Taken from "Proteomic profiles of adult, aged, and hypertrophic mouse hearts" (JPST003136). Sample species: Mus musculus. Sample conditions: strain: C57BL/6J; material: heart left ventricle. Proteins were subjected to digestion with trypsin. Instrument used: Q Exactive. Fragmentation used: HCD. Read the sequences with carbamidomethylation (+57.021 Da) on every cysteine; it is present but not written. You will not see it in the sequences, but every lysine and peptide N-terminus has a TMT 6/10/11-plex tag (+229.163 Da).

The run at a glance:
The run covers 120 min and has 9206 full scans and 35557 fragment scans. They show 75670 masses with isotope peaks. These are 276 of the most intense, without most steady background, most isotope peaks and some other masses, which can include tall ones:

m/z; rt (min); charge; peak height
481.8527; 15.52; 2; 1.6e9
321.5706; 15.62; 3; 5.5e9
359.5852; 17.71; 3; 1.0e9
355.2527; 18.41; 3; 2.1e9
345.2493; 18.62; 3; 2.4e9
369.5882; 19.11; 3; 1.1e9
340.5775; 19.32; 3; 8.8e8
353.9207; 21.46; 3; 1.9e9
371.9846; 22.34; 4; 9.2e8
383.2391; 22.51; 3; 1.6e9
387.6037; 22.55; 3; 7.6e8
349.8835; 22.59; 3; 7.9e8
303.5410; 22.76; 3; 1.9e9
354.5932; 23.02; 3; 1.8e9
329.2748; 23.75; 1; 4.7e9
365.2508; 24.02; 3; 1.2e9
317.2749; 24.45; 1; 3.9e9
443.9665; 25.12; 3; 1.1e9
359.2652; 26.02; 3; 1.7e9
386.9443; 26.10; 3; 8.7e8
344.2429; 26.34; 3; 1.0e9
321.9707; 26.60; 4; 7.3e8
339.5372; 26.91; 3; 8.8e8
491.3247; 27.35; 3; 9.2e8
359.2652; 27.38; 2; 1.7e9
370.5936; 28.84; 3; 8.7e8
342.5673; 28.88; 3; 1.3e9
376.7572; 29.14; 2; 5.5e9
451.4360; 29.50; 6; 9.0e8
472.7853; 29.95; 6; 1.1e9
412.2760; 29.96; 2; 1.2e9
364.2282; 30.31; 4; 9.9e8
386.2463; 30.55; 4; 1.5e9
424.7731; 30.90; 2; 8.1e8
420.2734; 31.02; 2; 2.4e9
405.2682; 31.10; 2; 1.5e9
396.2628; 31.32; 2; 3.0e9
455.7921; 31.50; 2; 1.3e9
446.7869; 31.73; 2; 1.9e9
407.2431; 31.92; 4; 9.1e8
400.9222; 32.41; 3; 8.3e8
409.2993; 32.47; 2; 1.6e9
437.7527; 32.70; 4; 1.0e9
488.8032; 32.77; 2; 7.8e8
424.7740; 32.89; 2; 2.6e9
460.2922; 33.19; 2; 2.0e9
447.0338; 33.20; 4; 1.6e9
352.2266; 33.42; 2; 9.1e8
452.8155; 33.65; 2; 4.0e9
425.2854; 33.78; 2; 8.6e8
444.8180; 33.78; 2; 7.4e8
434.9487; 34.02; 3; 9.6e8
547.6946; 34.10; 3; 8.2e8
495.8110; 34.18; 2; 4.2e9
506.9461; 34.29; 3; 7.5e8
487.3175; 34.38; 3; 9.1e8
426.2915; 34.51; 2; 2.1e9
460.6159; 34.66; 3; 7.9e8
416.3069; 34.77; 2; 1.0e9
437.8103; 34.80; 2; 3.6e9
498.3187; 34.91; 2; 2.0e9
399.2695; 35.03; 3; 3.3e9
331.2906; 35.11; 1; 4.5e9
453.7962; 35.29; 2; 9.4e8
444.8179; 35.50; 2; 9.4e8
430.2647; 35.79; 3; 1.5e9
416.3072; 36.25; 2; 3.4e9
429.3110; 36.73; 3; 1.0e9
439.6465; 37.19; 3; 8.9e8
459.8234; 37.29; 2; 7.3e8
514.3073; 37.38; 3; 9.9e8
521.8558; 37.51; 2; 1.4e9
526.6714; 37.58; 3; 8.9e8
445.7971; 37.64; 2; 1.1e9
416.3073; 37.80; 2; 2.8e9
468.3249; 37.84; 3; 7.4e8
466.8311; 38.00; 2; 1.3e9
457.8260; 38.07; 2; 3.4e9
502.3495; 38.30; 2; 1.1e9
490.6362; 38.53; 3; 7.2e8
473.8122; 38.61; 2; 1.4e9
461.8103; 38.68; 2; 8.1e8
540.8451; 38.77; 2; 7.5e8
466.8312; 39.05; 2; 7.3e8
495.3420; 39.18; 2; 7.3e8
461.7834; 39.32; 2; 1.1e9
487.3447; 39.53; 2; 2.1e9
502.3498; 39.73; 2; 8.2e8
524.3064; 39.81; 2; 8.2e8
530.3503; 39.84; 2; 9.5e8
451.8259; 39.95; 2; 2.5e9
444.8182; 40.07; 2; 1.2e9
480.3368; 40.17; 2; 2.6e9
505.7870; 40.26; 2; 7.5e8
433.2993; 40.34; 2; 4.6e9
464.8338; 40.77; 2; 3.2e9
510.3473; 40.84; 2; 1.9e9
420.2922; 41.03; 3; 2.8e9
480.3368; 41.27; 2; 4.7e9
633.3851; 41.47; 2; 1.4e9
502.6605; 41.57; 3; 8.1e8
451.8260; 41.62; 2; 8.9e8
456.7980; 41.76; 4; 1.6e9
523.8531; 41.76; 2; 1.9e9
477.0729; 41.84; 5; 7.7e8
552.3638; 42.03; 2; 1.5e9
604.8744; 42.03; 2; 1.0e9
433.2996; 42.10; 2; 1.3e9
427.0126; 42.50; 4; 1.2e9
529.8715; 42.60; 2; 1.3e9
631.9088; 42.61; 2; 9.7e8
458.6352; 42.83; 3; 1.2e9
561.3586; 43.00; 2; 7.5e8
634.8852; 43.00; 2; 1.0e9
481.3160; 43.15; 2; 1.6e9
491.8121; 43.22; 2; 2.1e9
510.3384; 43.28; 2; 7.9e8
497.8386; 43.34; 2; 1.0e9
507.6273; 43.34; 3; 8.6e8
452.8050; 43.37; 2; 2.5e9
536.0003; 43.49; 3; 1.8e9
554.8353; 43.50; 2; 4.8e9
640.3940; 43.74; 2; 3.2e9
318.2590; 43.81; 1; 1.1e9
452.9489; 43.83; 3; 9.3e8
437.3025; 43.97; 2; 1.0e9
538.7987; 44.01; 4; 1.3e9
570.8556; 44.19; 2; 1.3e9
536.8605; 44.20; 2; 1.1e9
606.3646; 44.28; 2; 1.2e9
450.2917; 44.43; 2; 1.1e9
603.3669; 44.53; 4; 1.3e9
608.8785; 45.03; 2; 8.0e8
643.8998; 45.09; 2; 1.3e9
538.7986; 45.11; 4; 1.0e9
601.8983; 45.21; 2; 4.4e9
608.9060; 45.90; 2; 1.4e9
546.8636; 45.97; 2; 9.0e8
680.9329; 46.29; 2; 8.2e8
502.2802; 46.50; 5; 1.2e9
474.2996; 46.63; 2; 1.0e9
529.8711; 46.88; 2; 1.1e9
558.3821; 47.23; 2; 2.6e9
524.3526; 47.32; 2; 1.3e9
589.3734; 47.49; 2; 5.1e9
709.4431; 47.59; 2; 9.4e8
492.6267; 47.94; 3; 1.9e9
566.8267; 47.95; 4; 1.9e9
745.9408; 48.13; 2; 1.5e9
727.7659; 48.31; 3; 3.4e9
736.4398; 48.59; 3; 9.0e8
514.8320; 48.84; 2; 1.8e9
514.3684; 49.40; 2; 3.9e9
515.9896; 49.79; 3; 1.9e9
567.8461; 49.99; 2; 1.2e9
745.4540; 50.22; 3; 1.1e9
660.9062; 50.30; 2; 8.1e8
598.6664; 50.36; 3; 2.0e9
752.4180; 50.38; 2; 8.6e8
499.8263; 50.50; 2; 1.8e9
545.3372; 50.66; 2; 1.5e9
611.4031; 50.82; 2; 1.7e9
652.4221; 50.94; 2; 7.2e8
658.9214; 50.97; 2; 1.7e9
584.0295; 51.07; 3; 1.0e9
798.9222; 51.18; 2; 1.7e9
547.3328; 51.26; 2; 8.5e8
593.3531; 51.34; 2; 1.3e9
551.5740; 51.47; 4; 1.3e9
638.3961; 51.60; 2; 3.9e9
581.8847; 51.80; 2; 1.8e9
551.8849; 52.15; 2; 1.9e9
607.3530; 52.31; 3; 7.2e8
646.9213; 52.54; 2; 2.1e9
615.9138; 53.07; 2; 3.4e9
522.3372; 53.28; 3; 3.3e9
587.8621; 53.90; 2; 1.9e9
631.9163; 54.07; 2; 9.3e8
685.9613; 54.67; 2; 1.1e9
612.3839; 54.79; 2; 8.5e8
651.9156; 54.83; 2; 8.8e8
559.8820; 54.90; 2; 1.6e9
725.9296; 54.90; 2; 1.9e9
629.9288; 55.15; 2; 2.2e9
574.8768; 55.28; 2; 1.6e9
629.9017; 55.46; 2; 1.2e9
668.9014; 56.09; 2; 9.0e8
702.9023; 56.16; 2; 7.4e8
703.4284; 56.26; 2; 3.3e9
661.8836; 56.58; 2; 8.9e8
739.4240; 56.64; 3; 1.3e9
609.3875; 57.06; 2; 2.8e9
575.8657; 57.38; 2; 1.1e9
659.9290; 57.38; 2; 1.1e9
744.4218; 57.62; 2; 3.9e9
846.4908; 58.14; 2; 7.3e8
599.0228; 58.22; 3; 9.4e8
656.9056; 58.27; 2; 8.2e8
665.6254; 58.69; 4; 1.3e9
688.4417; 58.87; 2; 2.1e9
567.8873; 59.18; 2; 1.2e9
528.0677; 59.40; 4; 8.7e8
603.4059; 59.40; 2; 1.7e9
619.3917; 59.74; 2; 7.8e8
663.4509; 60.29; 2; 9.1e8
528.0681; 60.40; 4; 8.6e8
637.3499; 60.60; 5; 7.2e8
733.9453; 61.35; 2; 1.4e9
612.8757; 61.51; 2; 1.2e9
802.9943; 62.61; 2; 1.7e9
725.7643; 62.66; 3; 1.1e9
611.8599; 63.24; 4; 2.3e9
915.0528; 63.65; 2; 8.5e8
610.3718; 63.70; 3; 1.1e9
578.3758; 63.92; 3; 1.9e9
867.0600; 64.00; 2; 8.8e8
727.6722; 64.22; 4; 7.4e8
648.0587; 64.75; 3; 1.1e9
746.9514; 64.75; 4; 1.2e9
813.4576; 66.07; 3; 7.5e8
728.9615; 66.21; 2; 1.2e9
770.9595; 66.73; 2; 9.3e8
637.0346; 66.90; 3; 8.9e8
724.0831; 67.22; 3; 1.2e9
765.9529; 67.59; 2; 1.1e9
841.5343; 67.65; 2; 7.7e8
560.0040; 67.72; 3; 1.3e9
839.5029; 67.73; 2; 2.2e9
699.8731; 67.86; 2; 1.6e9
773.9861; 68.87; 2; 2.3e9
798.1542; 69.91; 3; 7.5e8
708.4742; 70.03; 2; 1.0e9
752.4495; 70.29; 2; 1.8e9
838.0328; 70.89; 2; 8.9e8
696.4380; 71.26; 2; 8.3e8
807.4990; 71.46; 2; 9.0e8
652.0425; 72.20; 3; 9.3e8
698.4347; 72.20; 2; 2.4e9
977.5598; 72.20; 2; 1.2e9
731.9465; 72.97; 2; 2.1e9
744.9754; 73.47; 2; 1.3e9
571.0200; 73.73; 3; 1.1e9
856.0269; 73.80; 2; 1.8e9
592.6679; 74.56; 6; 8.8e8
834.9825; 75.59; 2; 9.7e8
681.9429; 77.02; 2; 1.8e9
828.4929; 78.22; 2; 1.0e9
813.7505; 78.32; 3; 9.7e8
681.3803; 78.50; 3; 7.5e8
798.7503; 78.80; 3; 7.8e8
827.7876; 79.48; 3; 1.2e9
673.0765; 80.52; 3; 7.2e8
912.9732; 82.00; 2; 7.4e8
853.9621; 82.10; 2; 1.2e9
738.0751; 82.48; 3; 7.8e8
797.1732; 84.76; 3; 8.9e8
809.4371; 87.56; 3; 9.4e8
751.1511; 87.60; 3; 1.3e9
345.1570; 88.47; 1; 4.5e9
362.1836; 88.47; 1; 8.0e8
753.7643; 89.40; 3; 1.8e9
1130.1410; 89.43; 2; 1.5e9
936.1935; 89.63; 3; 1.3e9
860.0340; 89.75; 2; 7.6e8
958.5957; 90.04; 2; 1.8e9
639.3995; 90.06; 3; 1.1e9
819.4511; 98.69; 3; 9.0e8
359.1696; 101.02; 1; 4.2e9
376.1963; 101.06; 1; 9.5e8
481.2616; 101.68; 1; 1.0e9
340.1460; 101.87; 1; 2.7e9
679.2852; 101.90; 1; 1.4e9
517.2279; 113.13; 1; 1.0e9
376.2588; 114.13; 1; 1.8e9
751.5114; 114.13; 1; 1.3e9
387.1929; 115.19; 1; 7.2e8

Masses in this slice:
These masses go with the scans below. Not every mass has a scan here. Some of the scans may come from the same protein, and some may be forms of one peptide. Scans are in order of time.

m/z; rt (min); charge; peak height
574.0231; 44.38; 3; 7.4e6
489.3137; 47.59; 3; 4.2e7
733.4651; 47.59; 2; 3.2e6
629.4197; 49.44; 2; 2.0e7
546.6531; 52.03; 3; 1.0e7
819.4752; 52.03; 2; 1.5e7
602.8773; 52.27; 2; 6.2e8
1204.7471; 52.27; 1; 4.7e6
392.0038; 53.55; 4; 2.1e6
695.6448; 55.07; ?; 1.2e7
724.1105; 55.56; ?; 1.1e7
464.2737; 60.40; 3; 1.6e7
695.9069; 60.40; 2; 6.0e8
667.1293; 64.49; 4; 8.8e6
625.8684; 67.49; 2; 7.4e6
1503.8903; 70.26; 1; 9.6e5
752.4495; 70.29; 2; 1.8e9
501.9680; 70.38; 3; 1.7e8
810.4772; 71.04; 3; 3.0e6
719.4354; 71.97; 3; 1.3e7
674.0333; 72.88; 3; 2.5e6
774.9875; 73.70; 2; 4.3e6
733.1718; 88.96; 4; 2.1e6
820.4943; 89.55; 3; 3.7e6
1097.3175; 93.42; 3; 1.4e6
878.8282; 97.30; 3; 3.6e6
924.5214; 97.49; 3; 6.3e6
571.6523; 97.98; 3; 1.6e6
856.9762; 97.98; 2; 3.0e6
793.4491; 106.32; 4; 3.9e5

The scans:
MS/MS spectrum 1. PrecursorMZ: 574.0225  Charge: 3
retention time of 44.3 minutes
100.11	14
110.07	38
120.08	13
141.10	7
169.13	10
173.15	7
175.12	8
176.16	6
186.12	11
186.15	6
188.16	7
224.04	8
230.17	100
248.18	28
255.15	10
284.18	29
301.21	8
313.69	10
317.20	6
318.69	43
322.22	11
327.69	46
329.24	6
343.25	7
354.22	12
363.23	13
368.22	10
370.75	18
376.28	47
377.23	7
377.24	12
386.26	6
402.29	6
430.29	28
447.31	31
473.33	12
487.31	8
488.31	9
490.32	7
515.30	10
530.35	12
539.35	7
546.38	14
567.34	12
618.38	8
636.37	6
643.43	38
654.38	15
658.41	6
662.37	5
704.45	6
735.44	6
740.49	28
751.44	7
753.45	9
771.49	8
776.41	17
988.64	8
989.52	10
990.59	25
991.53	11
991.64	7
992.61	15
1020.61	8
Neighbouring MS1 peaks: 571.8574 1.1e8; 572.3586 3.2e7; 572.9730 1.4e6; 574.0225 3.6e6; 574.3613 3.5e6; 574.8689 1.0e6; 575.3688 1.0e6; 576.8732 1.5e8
Match: SLHSVINPPVAK (confidence 0.99)
Peak labels:
110.07: imm. H
230.17: whole tag
284.18: b3++
317.20: b1
318.69: b4-H2O++
322.22: y4++
327.69: b4++
368.22: b5-H2O++
370.75: y5++
376.28: y1
377.23: b5++
402.29: a2
430.29: b2
447.31: y2
539.35: a3
546.38: y3
567.34: b3
636.37: b4-H2O
643.43: y4
654.38: b4
735.44: b5-H2O
740.49: y5
753.45: b5

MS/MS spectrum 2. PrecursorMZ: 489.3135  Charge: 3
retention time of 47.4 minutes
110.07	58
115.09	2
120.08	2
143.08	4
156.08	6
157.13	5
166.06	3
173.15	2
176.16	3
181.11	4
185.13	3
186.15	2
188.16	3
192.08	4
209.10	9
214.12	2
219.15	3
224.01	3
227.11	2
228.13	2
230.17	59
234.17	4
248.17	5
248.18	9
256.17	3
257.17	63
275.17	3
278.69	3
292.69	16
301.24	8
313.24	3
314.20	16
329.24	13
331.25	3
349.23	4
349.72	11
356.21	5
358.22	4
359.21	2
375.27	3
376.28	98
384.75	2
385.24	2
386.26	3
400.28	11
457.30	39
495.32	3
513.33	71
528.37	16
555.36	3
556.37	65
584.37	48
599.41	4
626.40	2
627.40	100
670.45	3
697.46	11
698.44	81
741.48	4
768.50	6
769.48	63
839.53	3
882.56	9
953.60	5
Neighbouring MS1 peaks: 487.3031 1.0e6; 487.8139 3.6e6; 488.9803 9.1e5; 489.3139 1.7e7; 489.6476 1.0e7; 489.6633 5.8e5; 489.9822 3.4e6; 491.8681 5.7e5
Match: VAGVAAALAHK (confidence 0.99)
Peak labels:
110.07: imm. H
115.09: int(AA-CO)
143.08: int(AA)
157.13: int(AL-CO)
181.11: int(AH-CO)
185.13: int(AL)
209.10: int(AH)
214.12: int(AAA)
228.13: int(AGV)
230.17: whole tag
256.17: int(AAL)
257.17: y2++
292.69: y3++
301.24: a1
329.24: b1
349.23: y4++
376.28: y1
384.75: y5++
400.28: b2
457.30: b3
495.32: y2-H2O
513.33: y2
528.37: a4
556.37: b4
584.37: y3
599.41: a5
627.40: b5
670.45: a6
697.46: y4
698.44: b6
741.48: a7
768.50: y5
769.48: b7
839.53: y6
882.56: b8
953.60: b9

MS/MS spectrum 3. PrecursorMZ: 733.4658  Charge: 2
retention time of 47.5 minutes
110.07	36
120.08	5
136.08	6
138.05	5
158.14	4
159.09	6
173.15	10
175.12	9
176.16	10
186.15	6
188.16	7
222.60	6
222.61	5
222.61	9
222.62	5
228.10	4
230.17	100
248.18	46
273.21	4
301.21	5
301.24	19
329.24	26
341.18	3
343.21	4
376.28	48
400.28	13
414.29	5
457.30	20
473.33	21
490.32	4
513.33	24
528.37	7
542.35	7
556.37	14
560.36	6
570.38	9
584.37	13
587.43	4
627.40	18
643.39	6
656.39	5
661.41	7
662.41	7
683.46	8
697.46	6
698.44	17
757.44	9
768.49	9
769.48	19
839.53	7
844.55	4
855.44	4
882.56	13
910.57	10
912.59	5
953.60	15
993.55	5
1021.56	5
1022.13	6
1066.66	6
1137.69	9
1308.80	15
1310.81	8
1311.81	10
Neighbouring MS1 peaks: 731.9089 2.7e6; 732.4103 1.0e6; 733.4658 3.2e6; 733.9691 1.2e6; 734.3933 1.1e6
The same neutral mass as scan 2, at another charge and at about the same time. Shared peaks include scan 2's b8, b9, y1, y2, y3, y4, y5 and y6.
Match: VAGVAAALAHK (confidence 0.99)
Peak labels:
110.07: imm. H
230.17: whole tag
301.24: a1
329.24: b1
376.28: y1
400.28: b2
457.30: b3
513.33: y2
528.37: a4
556.37: b4
584.37: y3
627.40: b5
697.46: y4
698.44: b6
768.49: y5
769.48: b7
839.53: y6
882.56: b8
910.57: y7
953.60: b9
1066.66: y9
1137.69: y10

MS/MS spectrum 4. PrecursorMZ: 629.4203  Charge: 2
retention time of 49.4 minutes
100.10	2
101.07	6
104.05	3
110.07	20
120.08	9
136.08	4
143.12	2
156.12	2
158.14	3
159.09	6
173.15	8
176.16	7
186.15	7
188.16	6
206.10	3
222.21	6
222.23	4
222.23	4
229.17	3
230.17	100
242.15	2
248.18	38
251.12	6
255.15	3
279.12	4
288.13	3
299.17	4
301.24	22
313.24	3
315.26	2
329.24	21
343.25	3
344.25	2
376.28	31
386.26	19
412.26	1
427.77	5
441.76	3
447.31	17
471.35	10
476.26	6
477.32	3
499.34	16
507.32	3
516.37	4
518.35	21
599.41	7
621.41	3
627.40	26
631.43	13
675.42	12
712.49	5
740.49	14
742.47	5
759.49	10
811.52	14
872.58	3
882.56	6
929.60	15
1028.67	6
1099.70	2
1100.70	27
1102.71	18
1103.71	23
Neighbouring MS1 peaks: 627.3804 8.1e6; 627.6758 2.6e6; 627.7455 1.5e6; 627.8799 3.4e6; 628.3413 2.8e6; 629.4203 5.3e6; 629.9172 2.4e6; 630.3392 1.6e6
Match: VGLQLAAK (confidence 0.99)
Peak labels:
101.07: imm. Q
230.17: whole tag
299.17: int(GLQ)
301.24: a1
329.24: b1
376.28: y1
386.26: b2
412.26: int(GLQL)
447.31: y2
471.35: a3
499.34: b3
518.35: y3
599.41: a4
627.40: b4
631.43: y4
712.49: a5
740.49: b5
742.47: y5-NH3
759.49: y5
811.52: b6
872.58: y6
882.56: b7
929.60: y7

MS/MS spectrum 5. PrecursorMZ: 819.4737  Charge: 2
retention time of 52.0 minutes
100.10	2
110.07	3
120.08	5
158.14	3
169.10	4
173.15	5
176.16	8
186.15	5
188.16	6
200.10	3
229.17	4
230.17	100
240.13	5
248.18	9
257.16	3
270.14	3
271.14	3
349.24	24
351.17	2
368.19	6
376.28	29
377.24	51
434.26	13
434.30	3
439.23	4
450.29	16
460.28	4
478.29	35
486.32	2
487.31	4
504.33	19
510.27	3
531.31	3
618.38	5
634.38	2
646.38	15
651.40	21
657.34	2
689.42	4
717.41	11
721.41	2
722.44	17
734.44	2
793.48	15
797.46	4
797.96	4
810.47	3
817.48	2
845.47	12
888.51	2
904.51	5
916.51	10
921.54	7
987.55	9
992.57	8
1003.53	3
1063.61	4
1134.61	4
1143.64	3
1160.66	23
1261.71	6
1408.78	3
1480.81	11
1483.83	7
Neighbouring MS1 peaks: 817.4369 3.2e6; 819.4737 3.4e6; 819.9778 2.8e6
Match: FTPAAQAAFQK (confidence 0.99)
Peak labels:
120.08: imm. F
169.10: int(PA)
200.10: int(AQ)
230.17: whole tag
240.13: int(PAA)
270.14: int(TPA)
271.14: int(AAQ)
349.24: a1
368.19: int(PAAQ)
376.28: y1
377.24: b1
439.23: int(PAAQA)
450.29: a2
460.28: b2-H2O
478.29: b2
486.32: y2-H2O
487.31: y2-NH3
504.33: y2
510.27: int(PAAQAA)
618.38: a4
634.38: y3-NH3
646.38: b4
651.40: y3
689.42: a5
717.41: b5
722.44: y4
793.48: y5
810.47: precursor-H2O++
817.48: a6
845.47: b6
888.51: a7
904.51: y6-NH3
916.51: b7
921.54: y6
987.55: b8
992.57: y7
1063.61: y8
1134.61: b9
1143.64: y9-NH3
1160.66: y9
1261.71: y10

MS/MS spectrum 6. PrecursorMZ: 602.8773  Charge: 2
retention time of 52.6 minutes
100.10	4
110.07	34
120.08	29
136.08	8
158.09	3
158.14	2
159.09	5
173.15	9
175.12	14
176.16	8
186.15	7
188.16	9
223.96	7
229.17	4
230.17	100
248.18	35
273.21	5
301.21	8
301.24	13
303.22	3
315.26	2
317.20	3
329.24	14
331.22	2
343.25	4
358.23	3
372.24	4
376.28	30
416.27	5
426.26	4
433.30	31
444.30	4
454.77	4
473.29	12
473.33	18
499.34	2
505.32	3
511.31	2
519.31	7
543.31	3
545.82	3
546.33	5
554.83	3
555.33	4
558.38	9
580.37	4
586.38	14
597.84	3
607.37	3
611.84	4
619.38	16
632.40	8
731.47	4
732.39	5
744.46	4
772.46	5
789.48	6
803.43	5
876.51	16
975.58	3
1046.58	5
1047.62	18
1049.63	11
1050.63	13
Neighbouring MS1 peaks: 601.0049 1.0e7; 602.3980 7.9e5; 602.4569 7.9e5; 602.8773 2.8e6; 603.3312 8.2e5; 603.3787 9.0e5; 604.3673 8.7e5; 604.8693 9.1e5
Match: VSGLWGK (confidence 0.99)
Peak labels:
159.09: imm. W
230.17: whole tag
301.24: a1
329.24: b1
376.28: y1
416.27: b2
433.30: y2
473.29: b3
558.38: a4
586.38: b4
619.38: y3
744.46: a5
772.46: b5
789.48: y5
876.51: y6

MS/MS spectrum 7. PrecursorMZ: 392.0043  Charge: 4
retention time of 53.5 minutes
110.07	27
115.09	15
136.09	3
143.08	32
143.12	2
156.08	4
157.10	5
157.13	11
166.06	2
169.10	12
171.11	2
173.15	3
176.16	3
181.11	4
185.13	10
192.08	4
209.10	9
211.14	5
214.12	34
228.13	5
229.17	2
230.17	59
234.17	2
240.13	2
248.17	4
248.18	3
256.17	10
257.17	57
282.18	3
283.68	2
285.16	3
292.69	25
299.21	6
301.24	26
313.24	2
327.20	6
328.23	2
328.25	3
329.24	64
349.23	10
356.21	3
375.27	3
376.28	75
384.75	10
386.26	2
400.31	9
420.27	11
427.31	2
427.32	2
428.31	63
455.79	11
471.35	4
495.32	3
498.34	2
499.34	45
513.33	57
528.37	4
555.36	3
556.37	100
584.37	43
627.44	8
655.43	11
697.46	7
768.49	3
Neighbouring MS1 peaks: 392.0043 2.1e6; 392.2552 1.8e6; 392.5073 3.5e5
Against scan 2, this peptide measures about 99.07 Da heavier. The peaks in common include that scan's y2, y2++, y3, y3++, y4, y4++, y5 and y5++. Shifted by that mass: that scan's b2 to 499.34 (b3 here), b3 to 556.37 (b4 here), b4 to 655.43 (b5 here).
Match: VVAGVAAALAHK (confidence 0.99)
Peak labels:
110.07: imm. H
115.09: int(AA-CO)
143.08: int(AA)
143.12: int(VA-CO)
157.10: int(GV)
157.13: int(AL-CO)
171.11: int(VA)
181.11: int(AH-CO)
185.13: int(AL)
209.10: int(AH)
214.12: int(AAA)
228.13: int(VAG)
230.17: whole tag
256.17: int(AAL)
257.17: y2++
292.69: y3++
301.24: a1
327.20: int(VAGV)
329.24: b1
349.23: y4++
376.28: y1
384.75: y5++
400.31: a2
420.27: y6++
428.31: b2
455.79: y7++
471.35: a3
495.32: y2-H2O
499.34: b3
513.33: y2
528.37: a4
556.37: b4
584.37: y3
627.44: a5
655.43: b5
697.46: y4
768.49: y5

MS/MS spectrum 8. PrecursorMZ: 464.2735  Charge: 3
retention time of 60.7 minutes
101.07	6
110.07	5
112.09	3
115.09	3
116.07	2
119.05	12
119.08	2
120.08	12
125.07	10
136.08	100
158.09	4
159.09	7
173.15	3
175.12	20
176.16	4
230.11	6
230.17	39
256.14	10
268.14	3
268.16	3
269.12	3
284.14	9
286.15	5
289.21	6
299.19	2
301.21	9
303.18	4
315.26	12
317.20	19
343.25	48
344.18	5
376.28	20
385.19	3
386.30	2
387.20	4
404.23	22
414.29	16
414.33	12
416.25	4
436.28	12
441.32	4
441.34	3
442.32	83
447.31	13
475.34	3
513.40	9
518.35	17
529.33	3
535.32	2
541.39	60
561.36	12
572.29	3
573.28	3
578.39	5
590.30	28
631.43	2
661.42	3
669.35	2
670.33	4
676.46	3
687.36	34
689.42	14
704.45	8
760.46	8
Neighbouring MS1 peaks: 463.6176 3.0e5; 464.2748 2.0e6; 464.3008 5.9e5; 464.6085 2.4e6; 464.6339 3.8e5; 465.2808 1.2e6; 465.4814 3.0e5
Match: LVVYPWTQR (confidence 0.99)
Peak labels:
101.07: imm. Q
112.09: imm. R-NH3
136.08: imm. Y
158.09: y1-NH3
159.09: imm. W
175.12: y1
230.11: int(TQ)
230.17: whole tag
256.14: int(PW-CO)
284.14: int(PW)
286.15: y2-NH3
303.18: y2
315.26: a1
343.25: b1
344.18: y5++
385.19: int(PWT)
387.20: y3-NH3
404.23: y3
414.33: a2
442.32: b2
513.40: a3
541.39: b3
572.29: y4-H2O
573.28: y4-NH3
590.30: y4
669.35: y5-H2O
670.33: y5-NH3
676.46: a4
687.36: y5
704.45: b4

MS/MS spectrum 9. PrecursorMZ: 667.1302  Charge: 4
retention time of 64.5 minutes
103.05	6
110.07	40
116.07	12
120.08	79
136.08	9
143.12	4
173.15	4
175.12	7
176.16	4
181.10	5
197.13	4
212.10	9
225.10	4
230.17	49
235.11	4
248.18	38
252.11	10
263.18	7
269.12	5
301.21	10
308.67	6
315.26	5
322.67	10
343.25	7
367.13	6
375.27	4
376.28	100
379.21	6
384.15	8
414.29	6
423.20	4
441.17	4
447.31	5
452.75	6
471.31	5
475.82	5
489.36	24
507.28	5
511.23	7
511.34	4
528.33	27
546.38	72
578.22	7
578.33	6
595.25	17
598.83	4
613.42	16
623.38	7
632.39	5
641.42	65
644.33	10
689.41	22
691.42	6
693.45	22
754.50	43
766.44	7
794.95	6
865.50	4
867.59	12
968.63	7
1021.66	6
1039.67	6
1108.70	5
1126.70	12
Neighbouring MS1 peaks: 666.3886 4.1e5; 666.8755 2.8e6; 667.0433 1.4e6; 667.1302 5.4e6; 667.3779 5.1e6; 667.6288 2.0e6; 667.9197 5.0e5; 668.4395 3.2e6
Match: no reliable match

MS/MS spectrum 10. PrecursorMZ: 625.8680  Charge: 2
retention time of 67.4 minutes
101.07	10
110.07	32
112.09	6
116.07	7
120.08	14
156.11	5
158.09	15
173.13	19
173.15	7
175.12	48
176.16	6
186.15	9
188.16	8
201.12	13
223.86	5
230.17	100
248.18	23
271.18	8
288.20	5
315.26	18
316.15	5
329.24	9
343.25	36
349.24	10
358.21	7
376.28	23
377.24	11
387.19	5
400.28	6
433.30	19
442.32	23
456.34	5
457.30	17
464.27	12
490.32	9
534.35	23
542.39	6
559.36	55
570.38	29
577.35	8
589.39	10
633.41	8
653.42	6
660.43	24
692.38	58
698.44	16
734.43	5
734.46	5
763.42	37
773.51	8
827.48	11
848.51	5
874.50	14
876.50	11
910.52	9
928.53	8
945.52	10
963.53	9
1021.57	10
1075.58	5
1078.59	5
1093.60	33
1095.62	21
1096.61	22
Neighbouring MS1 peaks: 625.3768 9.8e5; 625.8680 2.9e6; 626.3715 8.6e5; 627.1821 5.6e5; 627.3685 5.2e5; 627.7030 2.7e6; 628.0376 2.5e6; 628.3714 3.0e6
Match: FSLDALSLR (confidence 0.99)
Peak labels:
112.09: imm. R-NH3
120.08: imm. F
158.09: y1-NH3
175.12: y1
230.17: whole tag
271.18: y2-NH3
288.20: y2
316.15: int(SLD)
349.24: a1
358.21: y3-NH3
377.24: b1
387.19: int(SLDA)
464.27: b2
559.36: y5
577.35: b3
692.38: b4
763.42: b5
848.51: a6
874.50: y8
876.50: b6
945.52: b7-H2O
963.53: b7

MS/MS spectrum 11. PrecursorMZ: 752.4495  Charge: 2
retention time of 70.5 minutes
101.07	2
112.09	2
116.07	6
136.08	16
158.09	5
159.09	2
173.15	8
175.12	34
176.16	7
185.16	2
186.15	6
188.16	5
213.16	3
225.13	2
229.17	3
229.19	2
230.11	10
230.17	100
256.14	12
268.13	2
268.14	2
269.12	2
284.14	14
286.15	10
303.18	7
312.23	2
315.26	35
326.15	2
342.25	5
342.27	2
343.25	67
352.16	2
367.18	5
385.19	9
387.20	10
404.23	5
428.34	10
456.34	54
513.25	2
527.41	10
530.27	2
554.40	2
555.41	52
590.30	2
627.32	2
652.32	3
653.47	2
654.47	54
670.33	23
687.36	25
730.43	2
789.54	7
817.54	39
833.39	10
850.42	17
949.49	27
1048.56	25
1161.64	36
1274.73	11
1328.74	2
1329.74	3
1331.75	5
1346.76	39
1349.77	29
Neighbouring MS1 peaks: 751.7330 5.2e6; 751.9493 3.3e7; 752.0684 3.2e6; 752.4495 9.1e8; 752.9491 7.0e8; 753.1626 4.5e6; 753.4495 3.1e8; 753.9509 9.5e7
Compared with scan 8, this peptide measures about 113.09 Da heavier. The peaks in common include that scan's b1, y1, y2, y3, y4 and y5. Moved by the same mass: scan 8's b2 to 555.41 (b3 here), b3 to 654.47 (b4 here), b4 to 817.54 (b5 here).
Match: LLVVYPWTQR (confidence 0.99)
Peak labels:
101.07: imm. Q
112.09: imm. R-NH3
136.08: imm. Y
158.09: y1-NH3
159.09: imm. W
175.12: y1
185.16: int(LV-CO)
213.16: int(LV)
230.11: int(TQ)
230.17: whole tag
256.14: int(PW-CO)
284.14: int(PW)
286.15: y2-NH3
303.18: y2
312.23: int(LVV)
315.26: a1
343.25: b1
367.18: int(PWT-H2O)
385.19: int(PWT)
387.20: y3-NH3
404.23: y3
428.34: a2
456.34: b2
513.25: int(PWTQ)
527.41: a3
555.41: b3
590.30: y4
654.47: b4
670.33: y5-NH3
687.36: y5
789.54: a5
817.54: b5
833.39: y6-NH3
850.42: y6
949.49: y7
1048.56: y8
1161.64: y9

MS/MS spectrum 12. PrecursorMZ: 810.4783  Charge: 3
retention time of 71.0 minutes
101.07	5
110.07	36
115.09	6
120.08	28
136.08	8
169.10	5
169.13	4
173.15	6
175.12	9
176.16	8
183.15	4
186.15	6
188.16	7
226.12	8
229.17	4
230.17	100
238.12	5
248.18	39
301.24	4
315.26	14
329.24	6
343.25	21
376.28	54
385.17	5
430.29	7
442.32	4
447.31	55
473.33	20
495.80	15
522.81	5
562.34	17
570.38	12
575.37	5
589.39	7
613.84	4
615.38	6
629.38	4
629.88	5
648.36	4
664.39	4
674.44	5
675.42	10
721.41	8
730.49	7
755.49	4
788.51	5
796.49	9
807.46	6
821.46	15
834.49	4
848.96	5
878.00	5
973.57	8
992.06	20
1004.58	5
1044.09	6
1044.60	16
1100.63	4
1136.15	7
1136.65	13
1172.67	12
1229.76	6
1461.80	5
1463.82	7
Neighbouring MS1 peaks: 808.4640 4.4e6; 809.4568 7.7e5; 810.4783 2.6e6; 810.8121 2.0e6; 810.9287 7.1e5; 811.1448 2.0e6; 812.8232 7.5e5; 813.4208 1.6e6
Match: LSFSGLRAPVPASELLDAK (confidence 0.99)
Peak labels:
120.08: imm. F
169.10: int(AP)
230.17: whole tag
315.26: a1
343.25: b1
376.28: y1
385.17: int(PASE)
430.29: b2
447.31: y2
495.80: b7++
522.81: b8-NH3++
562.34: y3
629.38: b10++
629.88: b10++ isotope
664.39: b4
675.42: y4
721.41: b5
788.51: y5
821.46: b14++
834.49: b6
878.00: b15++
973.57: b7-NH3
992.06: b17++
1004.58: y7
1044.09: y18++
1044.60: b8-NH3
1172.67: y9

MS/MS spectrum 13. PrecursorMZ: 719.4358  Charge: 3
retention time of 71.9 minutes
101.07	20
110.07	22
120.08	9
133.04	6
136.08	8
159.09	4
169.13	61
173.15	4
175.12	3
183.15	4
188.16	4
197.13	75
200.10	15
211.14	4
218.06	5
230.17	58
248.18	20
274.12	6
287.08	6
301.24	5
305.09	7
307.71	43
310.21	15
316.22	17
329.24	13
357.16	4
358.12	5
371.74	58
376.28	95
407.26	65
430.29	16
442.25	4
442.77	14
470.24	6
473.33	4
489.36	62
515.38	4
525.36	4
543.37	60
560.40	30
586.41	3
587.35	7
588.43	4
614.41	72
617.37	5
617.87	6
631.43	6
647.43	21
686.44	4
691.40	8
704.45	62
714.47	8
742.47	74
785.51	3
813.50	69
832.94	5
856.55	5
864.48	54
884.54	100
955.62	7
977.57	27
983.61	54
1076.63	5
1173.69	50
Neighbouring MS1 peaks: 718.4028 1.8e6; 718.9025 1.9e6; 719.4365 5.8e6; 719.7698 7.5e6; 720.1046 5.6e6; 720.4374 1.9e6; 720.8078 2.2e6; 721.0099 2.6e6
Match: VTLAQAAVPVLCGSALK (confidence 0.99)
Peak labels:
101.07: imm. Q
133.04: imm. C(cam)
169.13: int(VP-CO)
197.13: int(VP)
200.10: int(AQ)
218.06: int(CG)
230.17: whole tag
274.12: int(LC)
287.08: int(CGS-H2O)
301.24: a1
305.09: int(CGS)
310.21: int(PVL)
329.24: b1
376.28: y1
430.29: b2
470.24: int(PVLC)
489.36: y2
515.38: a3
525.36: b3-H2O
543.37: b3
560.40: y3
586.41: a4
587.35: y9++
614.41: b4
647.43: y4
686.44: y5-H2O
704.45: y5
714.47: a5
742.47: b5
785.51: a6
813.50: b6
856.55: a7
864.48: y6
884.54: b7
955.62: a8
977.57: y7
983.61: b8
1076.63: y8
1173.69: y9

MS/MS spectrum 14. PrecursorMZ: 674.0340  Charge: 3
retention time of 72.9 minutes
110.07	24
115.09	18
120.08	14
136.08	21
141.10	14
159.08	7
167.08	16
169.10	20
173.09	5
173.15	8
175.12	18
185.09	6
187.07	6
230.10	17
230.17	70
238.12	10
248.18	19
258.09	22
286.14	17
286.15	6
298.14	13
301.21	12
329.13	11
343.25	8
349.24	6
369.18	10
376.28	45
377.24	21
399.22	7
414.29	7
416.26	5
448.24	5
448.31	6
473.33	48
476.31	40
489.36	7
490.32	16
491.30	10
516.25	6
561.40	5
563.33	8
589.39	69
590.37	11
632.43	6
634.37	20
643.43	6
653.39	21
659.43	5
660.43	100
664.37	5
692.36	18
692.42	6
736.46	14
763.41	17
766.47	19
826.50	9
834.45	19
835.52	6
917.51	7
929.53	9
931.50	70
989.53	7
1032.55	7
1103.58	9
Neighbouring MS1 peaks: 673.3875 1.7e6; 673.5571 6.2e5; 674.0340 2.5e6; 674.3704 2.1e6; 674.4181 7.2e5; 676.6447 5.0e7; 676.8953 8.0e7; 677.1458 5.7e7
Match: FVLAPCATPAEAFIQR (confidence 0.99)
Peak labels:
120.08: imm. F
141.10: int(AP-CO)
169.10: int(AP)
173.09: int(AT)
175.12: y1
230.10: int(PC-CO)
230.17: whole tag
258.09: int(PC)
286.15: y2-NH3
298.14: int(PAE)
329.13: int(APC)
349.24: a1
369.18: int(PAEA)
377.24: b1
416.26: y3
448.31: a2
476.31: b2
516.25: int(PAEAF)
561.40: a3
563.33: y4
589.39: b3
632.43: a4
634.37: y5
660.43: b4
763.41: y6
834.45: y7
917.51: b6
931.50: y8
1032.55: y9
1103.58: y10

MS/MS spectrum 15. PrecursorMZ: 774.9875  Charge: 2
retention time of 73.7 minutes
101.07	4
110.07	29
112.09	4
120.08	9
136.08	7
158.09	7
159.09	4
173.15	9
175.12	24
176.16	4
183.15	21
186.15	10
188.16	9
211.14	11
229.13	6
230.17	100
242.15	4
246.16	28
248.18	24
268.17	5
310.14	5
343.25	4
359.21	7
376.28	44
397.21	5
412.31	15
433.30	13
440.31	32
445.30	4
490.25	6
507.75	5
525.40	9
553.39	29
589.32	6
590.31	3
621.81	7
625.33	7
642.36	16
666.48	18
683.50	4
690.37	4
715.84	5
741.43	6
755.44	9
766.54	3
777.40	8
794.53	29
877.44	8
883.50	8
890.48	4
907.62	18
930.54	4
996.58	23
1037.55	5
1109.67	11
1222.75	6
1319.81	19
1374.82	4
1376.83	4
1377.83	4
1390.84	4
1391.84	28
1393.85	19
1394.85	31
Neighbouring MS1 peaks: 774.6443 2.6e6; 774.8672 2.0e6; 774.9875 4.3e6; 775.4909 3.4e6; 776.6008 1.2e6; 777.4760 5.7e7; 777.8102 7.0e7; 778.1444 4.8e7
Match: PLILQLPIGEAR (confidence 0.99)
Peak labels:
101.07: imm. Q
112.09: imm. R-NH3
158.09: y1-NH3
175.12: y1
229.13: y2-NH3
230.17: whole tag
246.16: y2
268.17: int(PIG)
397.21: int(PIGE)
412.31: a2
440.31: b2
525.40: a3
553.39: b3
625.33: y6-NH3
642.36: y6
666.48: b4
755.44: y7
766.54: a5
794.53: b5
883.50: y8
907.62: b6
996.58: y9
1109.67: y10
1222.75: y11

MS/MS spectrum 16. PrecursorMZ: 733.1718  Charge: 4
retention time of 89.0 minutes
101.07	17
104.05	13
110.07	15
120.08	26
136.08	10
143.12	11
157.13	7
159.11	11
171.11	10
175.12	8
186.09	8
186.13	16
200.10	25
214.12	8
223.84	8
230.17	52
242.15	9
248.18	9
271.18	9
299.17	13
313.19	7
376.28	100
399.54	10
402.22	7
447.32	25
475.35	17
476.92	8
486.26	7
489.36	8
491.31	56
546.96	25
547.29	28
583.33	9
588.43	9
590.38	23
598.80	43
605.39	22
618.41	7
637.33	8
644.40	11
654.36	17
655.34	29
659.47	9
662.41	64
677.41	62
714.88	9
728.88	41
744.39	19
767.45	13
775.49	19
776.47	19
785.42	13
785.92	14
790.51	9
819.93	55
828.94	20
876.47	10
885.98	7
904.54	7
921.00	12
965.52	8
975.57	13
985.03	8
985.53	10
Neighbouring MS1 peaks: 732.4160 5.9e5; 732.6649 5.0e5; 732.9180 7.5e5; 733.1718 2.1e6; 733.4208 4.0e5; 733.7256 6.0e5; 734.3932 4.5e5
Match: RDGADIHSDLFISIAQAILGGTAK at M+2 (confidence 0.90)
Peak labels:
101.07: imm. Q
110.07: imm. H
120.08: imm. F
143.12: int(LG-CO)
171.11: int(LG)
200.10: int(AQ)
230.17: whole tag
242.15: b2-H2O++
313.19: int(IAQ)
376.28: y1
399.54: b9+++
447.32: y2
486.26: b11+++
598.80: b9++
605.39: y4
644.40: y5-H2O
655.34: b10++
662.41: y5
728.88: b11++
744.39: b5
775.49: y6
785.42: b12++
785.92: b12++ isotope
819.93: b13-H2O++
828.94: b13++
876.47: b14-H2O++
921.00: b15++
985.03: b16++
985.53: b16++ isotope

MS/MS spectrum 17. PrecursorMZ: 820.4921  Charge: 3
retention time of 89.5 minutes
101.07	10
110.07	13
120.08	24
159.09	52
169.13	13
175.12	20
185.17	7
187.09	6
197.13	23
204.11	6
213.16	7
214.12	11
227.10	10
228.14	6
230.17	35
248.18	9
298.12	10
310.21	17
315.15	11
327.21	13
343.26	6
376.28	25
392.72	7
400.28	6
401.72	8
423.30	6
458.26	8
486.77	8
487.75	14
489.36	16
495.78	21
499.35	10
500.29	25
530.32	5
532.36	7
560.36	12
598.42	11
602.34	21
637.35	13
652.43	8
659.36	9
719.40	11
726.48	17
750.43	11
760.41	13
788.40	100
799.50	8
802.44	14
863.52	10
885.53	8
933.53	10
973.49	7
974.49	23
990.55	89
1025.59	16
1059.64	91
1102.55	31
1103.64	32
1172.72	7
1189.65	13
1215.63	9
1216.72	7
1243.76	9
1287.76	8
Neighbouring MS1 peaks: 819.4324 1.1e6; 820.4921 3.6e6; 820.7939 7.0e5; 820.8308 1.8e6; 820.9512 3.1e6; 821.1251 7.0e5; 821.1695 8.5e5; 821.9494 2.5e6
Match: WTTTTLGLLAIPVIIHPIDR (confidence 0.99)
Peak labels:
110.07: imm. H
159.09: imm. W
175.12: y1
230.17: whole tag
310.21: int(IPV)
423.30: int(IPVI)
500.29: y4
530.32: y9++
560.36: int(PVIIH)
637.35: y5
719.40: b4
750.43: y6
802.44: b5-H2O
863.52: y7
933.53: b6
990.55: b7
1059.64: y9
1103.64: b8
1172.72: y10
1216.72: b9
1243.76: y11
1287.76: b10

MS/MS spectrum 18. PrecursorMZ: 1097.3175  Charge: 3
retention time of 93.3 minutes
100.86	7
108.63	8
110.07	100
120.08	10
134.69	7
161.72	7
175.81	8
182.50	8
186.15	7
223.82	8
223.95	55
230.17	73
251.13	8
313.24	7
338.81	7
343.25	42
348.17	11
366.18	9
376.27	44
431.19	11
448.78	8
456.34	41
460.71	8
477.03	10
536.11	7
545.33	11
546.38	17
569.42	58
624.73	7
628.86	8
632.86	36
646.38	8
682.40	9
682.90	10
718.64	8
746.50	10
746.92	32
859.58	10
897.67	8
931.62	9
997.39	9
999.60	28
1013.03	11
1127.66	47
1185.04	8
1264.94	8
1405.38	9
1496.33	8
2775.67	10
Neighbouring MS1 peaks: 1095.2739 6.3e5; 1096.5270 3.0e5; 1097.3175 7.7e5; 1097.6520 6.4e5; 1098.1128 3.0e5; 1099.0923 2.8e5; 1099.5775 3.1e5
Match: LLLPFADQHVEIPSLTAGNIALTVGLK at M+1 (confidence 0.85)
Peak labels:
110.07: imm. H
120.08: imm. F
230.17: whole tag
343.25: b1
348.17: int(HVE-H2O)
366.18: int(HVE)
376.27: y1
431.19: int(PFAD)
456.34: b2
546.38: y3
569.42: b3
632.86: b9++
682.40: b10++
682.90: b10++ isotope
746.50: y5
746.92: b11++
859.58: y6
999.60: b7
1127.66: b8

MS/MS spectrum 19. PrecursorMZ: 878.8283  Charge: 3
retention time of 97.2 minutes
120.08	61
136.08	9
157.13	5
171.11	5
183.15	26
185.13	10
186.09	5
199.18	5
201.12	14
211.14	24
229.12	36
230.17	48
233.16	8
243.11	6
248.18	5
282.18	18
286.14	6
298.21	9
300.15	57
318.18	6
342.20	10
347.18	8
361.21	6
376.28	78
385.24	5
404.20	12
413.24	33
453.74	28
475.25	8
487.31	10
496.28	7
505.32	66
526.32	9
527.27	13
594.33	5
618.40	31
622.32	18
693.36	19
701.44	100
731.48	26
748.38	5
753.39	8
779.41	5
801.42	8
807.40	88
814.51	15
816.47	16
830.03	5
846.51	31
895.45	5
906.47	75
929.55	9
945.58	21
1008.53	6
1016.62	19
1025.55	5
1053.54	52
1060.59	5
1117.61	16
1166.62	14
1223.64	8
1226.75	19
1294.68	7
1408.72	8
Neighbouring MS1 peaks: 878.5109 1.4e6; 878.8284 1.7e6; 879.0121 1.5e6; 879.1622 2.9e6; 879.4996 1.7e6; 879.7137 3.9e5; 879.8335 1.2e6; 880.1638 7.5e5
Match: MNFANVFIGANPLAVDLLEK (confidence 0.99)
Peak labels:
120.08: imm. F
157.13: int(LA-CO)
171.11: int(IG)
183.15: int(PL-CO)
185.13: int(LA)
186.09: int(AN)
201.12: int(DL-CO)
211.14: int(PL)
229.12: int(DL)
230.17: whole tag
243.11: int(GAN)
282.18: int(PLA)
286.14: int(AVD)
318.18: int(FIG)
342.20: int(DLL)
361.21: b1
376.28: y1
475.25: b2
487.31: y2-H2O
496.28: int(PLAVD)
505.32: y2
594.33: a3
618.40: y3
622.32: b3
693.36: b4
731.48: y4
779.41: a5
807.40: b5
846.51: y5
906.47: b6
945.58: y6
1016.62: y7
1025.55: a7
1053.54: b7
1166.62: b8
1223.64: b9
1226.75: y9
1294.68: b10
1408.72: b11

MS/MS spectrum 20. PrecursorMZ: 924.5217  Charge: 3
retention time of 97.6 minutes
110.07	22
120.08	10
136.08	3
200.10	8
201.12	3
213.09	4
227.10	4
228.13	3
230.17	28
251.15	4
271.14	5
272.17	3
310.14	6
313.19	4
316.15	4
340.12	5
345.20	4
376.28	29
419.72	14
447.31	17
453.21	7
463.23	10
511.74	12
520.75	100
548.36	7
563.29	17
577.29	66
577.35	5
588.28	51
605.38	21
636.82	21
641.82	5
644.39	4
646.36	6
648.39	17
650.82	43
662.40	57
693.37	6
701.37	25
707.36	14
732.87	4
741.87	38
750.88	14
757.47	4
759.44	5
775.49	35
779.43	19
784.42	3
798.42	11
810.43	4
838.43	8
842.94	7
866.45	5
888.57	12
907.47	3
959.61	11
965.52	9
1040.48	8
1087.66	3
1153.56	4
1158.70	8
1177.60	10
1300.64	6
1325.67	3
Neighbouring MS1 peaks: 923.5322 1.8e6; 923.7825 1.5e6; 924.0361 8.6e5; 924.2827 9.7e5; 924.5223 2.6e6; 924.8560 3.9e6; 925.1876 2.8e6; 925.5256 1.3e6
Match: DGADIHSDLFISIAQAILGGTAK (confidence 0.99)
Peak labels:
110.07: imm. H
120.08: imm. F
200.10: int(AQ)
201.12: int(IS)
228.13: int(LGG)
230.17: whole tag
251.15: int(IH)
271.14: int(AQA)
313.19: int(IAQ)
316.15: int(SDL)
340.12: int(HSD)
345.20: b1
376.28: y1
419.72: b6++
447.31: y2
453.21: int(DIHS)
463.23: b7++
511.74: b8-H2O++
520.75: b8++
548.36: y3
577.29: b9++
588.28: b4
605.38: y4
641.82: b10-H2O++
644.39: y5-H2O
650.82: b10++
662.40: y5
701.37: b5
707.36: b11++
741.87: b12-H2O++
750.88: b12++
757.47: y6-H2O
775.49: y6
798.42: b13-H2O++
810.43: a6
838.43: b6
842.94: b14++
888.57: y7
959.61: y8
1040.48: b8
1087.66: y9
1153.56: b9
1158.70: y10
1300.64: b10

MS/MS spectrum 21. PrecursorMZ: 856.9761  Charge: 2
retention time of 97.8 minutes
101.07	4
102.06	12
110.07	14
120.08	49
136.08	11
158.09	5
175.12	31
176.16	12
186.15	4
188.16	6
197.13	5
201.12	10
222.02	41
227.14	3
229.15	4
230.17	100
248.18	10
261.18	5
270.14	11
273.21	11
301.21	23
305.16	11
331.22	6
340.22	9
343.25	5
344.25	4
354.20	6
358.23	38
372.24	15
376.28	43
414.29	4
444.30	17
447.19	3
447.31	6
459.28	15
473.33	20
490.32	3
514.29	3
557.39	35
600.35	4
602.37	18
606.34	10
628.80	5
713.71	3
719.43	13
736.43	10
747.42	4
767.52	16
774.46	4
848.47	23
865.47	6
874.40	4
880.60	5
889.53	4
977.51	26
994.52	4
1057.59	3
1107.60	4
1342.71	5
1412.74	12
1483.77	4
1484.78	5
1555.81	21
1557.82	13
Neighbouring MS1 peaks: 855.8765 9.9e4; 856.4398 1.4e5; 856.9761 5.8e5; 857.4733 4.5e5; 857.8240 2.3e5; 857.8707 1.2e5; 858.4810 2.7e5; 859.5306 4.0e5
Match: AASFIEELTSIFR (confidence 0.99)
Peak labels:
102.06: imm. E
120.08: imm. F
158.09: y1-NH3
175.12: y1
230.17: whole tag
273.21: a1
301.21: b1
305.16: y2-NH3
344.25: a2
372.24: b2
459.28: b3
606.34: b4
719.43: b5
736.43: y6
848.47: b6
865.47: y7
977.51: b7
994.52: y8
1107.60: y9
1412.74: y12

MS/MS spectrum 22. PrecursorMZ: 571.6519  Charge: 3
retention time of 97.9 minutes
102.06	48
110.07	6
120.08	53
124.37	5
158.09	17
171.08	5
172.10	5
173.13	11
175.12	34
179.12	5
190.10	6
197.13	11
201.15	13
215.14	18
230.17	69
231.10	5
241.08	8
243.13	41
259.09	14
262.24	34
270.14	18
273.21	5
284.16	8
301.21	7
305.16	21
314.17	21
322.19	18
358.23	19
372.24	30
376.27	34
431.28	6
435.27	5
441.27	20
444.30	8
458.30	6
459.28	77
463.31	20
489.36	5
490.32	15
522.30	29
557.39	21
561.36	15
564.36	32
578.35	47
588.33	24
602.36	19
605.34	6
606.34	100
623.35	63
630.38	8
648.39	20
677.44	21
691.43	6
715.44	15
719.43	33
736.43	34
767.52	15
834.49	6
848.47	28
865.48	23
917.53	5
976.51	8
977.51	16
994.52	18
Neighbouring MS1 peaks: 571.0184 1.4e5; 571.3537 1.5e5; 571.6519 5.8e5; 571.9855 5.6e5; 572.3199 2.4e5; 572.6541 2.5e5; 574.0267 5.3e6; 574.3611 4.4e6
The same neutral mass as scan 21, in a different charge state and at about the same time. Shared peaks include that scan's b4, b5, b6, b7, y1, y6, y7 and y8.
Match: AASFIEELTSIFR (confidence 0.99)
Peak labels:
102.06: imm. E
120.08: imm. F
158.09: y1-NH3
175.12: y1
197.13: int(LT-H2O)
215.14: int(LT)
230.17: whole tag
231.10: int(EE-CO)
241.08: int(EE-H2O)
243.13: int(IE)
259.09: int(EE)
273.21: a1
301.21: b1
305.16: y2-NH3
322.19: y2
372.24: b2
431.28: a3
435.27: y3
441.27: b3-H2O
459.28: b3
522.30: y4
578.35: a4
588.33: b4-H2O
605.34: y5-H2O
606.34: b4
623.35: y5
691.43: a5
719.43: b5
736.43: y6
848.47: b6
865.48: y7
976.51: y8-H2O
977.51: b7
994.52: y8

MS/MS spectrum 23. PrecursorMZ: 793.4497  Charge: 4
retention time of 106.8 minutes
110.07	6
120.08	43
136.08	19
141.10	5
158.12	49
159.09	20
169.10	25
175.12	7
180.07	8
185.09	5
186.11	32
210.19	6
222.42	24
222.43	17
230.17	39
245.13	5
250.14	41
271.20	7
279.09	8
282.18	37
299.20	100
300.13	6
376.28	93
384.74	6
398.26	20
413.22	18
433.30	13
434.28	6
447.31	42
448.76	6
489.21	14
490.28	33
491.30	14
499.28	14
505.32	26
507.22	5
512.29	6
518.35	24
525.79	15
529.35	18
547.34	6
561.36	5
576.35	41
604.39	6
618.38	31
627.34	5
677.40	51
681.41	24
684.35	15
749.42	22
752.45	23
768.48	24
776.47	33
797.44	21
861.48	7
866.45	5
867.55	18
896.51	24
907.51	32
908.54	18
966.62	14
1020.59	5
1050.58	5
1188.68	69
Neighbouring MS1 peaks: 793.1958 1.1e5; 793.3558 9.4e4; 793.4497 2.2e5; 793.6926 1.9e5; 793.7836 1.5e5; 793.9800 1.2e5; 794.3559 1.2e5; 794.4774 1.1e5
Match: SLVPAAVVWLSYGVSSSYVLADAIDK at M+2 (confidence 0.90)
Peak labels:
136.08: imm. Y
159.09: imm. W
230.17: whole tag
376.28: y1
491.30: y2
529.35: b3
604.39: y3
768.48: b6
861.48: y6
867.55: b7
966.62: b8

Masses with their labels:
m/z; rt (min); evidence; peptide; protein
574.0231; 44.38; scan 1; SLHSVINPPVAK; Gfm2
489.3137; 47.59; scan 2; VAGVAAALAHK; Hbb-bs
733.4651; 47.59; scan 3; VAGVAAALAHK; Hbb-bs
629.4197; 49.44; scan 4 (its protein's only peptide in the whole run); VGLQLAAK; Oma1 (rests on one peptide)
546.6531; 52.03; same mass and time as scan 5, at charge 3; FTPAAQAAFQK; Hbb-bs (or a close relative)
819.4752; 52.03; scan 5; FTPAAQAAFQK; Hbb-bs (or a close relative)
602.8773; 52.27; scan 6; VSGLWGK; Hbb-bs
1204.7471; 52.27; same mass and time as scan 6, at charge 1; VSGLWGK; Hbb-bs
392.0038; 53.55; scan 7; VVAGVAAALAHK; Hbb-bs
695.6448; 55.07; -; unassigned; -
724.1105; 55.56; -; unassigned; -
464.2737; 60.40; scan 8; LVVYPWTQR; Hbb-bs (or a close relative)
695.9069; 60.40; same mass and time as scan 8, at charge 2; LVVYPWTQR; Hbb-bs (or a close relative)
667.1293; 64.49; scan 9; unassigned; -
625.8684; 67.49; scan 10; FSLDALSLR; Dync1li1
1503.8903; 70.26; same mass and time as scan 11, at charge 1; LLVVYPWTQR; Hbb-bs (or a close relative)
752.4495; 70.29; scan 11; LLVVYPWTQR; Hbb-bs (or a close relative)
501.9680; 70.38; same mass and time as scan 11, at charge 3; LLVVYPWTQR; Hbb-bs (or a close relative)
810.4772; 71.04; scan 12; LSFSGLRAPVPASELLDAK; Plec
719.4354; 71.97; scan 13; VTLAQAAVPVLCGSALK; Gfm2
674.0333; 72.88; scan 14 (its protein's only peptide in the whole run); FVLAPCATPAEAFIQR; Ndufaf7 (rests on one peptide)
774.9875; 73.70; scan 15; PLILQLPIGEAR; Gfm2
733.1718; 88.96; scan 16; RDGADIHSDLFISIAQAILGGTAK at M+2; Dnaja3
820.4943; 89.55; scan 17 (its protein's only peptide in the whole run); WTTTTLGLLAIPVIIHPIDR; Mtfp1 (rests on one peptide)
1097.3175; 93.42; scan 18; LLLPFADQHVEIPSLTAGNIALTVGLK at M+1; Gfm2
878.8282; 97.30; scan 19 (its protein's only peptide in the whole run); MNFANVFIGANPLAVDLLEK; Mapk14 (rests on one peptide)
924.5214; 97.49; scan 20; DGADIHSDLFISIAQAILGGTAK; Dnaja3
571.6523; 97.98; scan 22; AASFIEELTSIFR; Palld
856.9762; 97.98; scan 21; AASFIEELTSIFR; Palld
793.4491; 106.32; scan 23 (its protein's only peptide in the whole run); SLVPAAVVWLSYGVSSSYVLADAIDK at M+2; Mtfp1 (rests on one peptide)

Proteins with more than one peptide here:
- Scans 1, 13, 15 and 18: 4 peptides of Ribosome-releasing factor 2, mitochondrial (Gfm2, Q8R2Q4). These scans cover residues 58-69, 219-230, 318-334 and 413-439 of its 779 residues.
- Scans 2, 3, 5, 6, 7, 8 and 11: 6 peptides of Beta-globin (Hbb-bs, A8DUK4). These scans cover residues 12-18, 32-41 and 123-145 of its 147 residues. 3 of the peptides could also come from a close relative.
- Scans 16 and 20: 2 peptides of DnaJ homolog subfamily A member 3, mitochondrial (Dnaja3, Q99M87). These scans cover residues 341-364 of its 480 residues.
- Scans 17 and 23: 2 peptides of Mitochondrial fission process protein 1 (Mtfp1, Q9CRB8). These scans cover residues 34-59 and 124-143 of its 166 residues.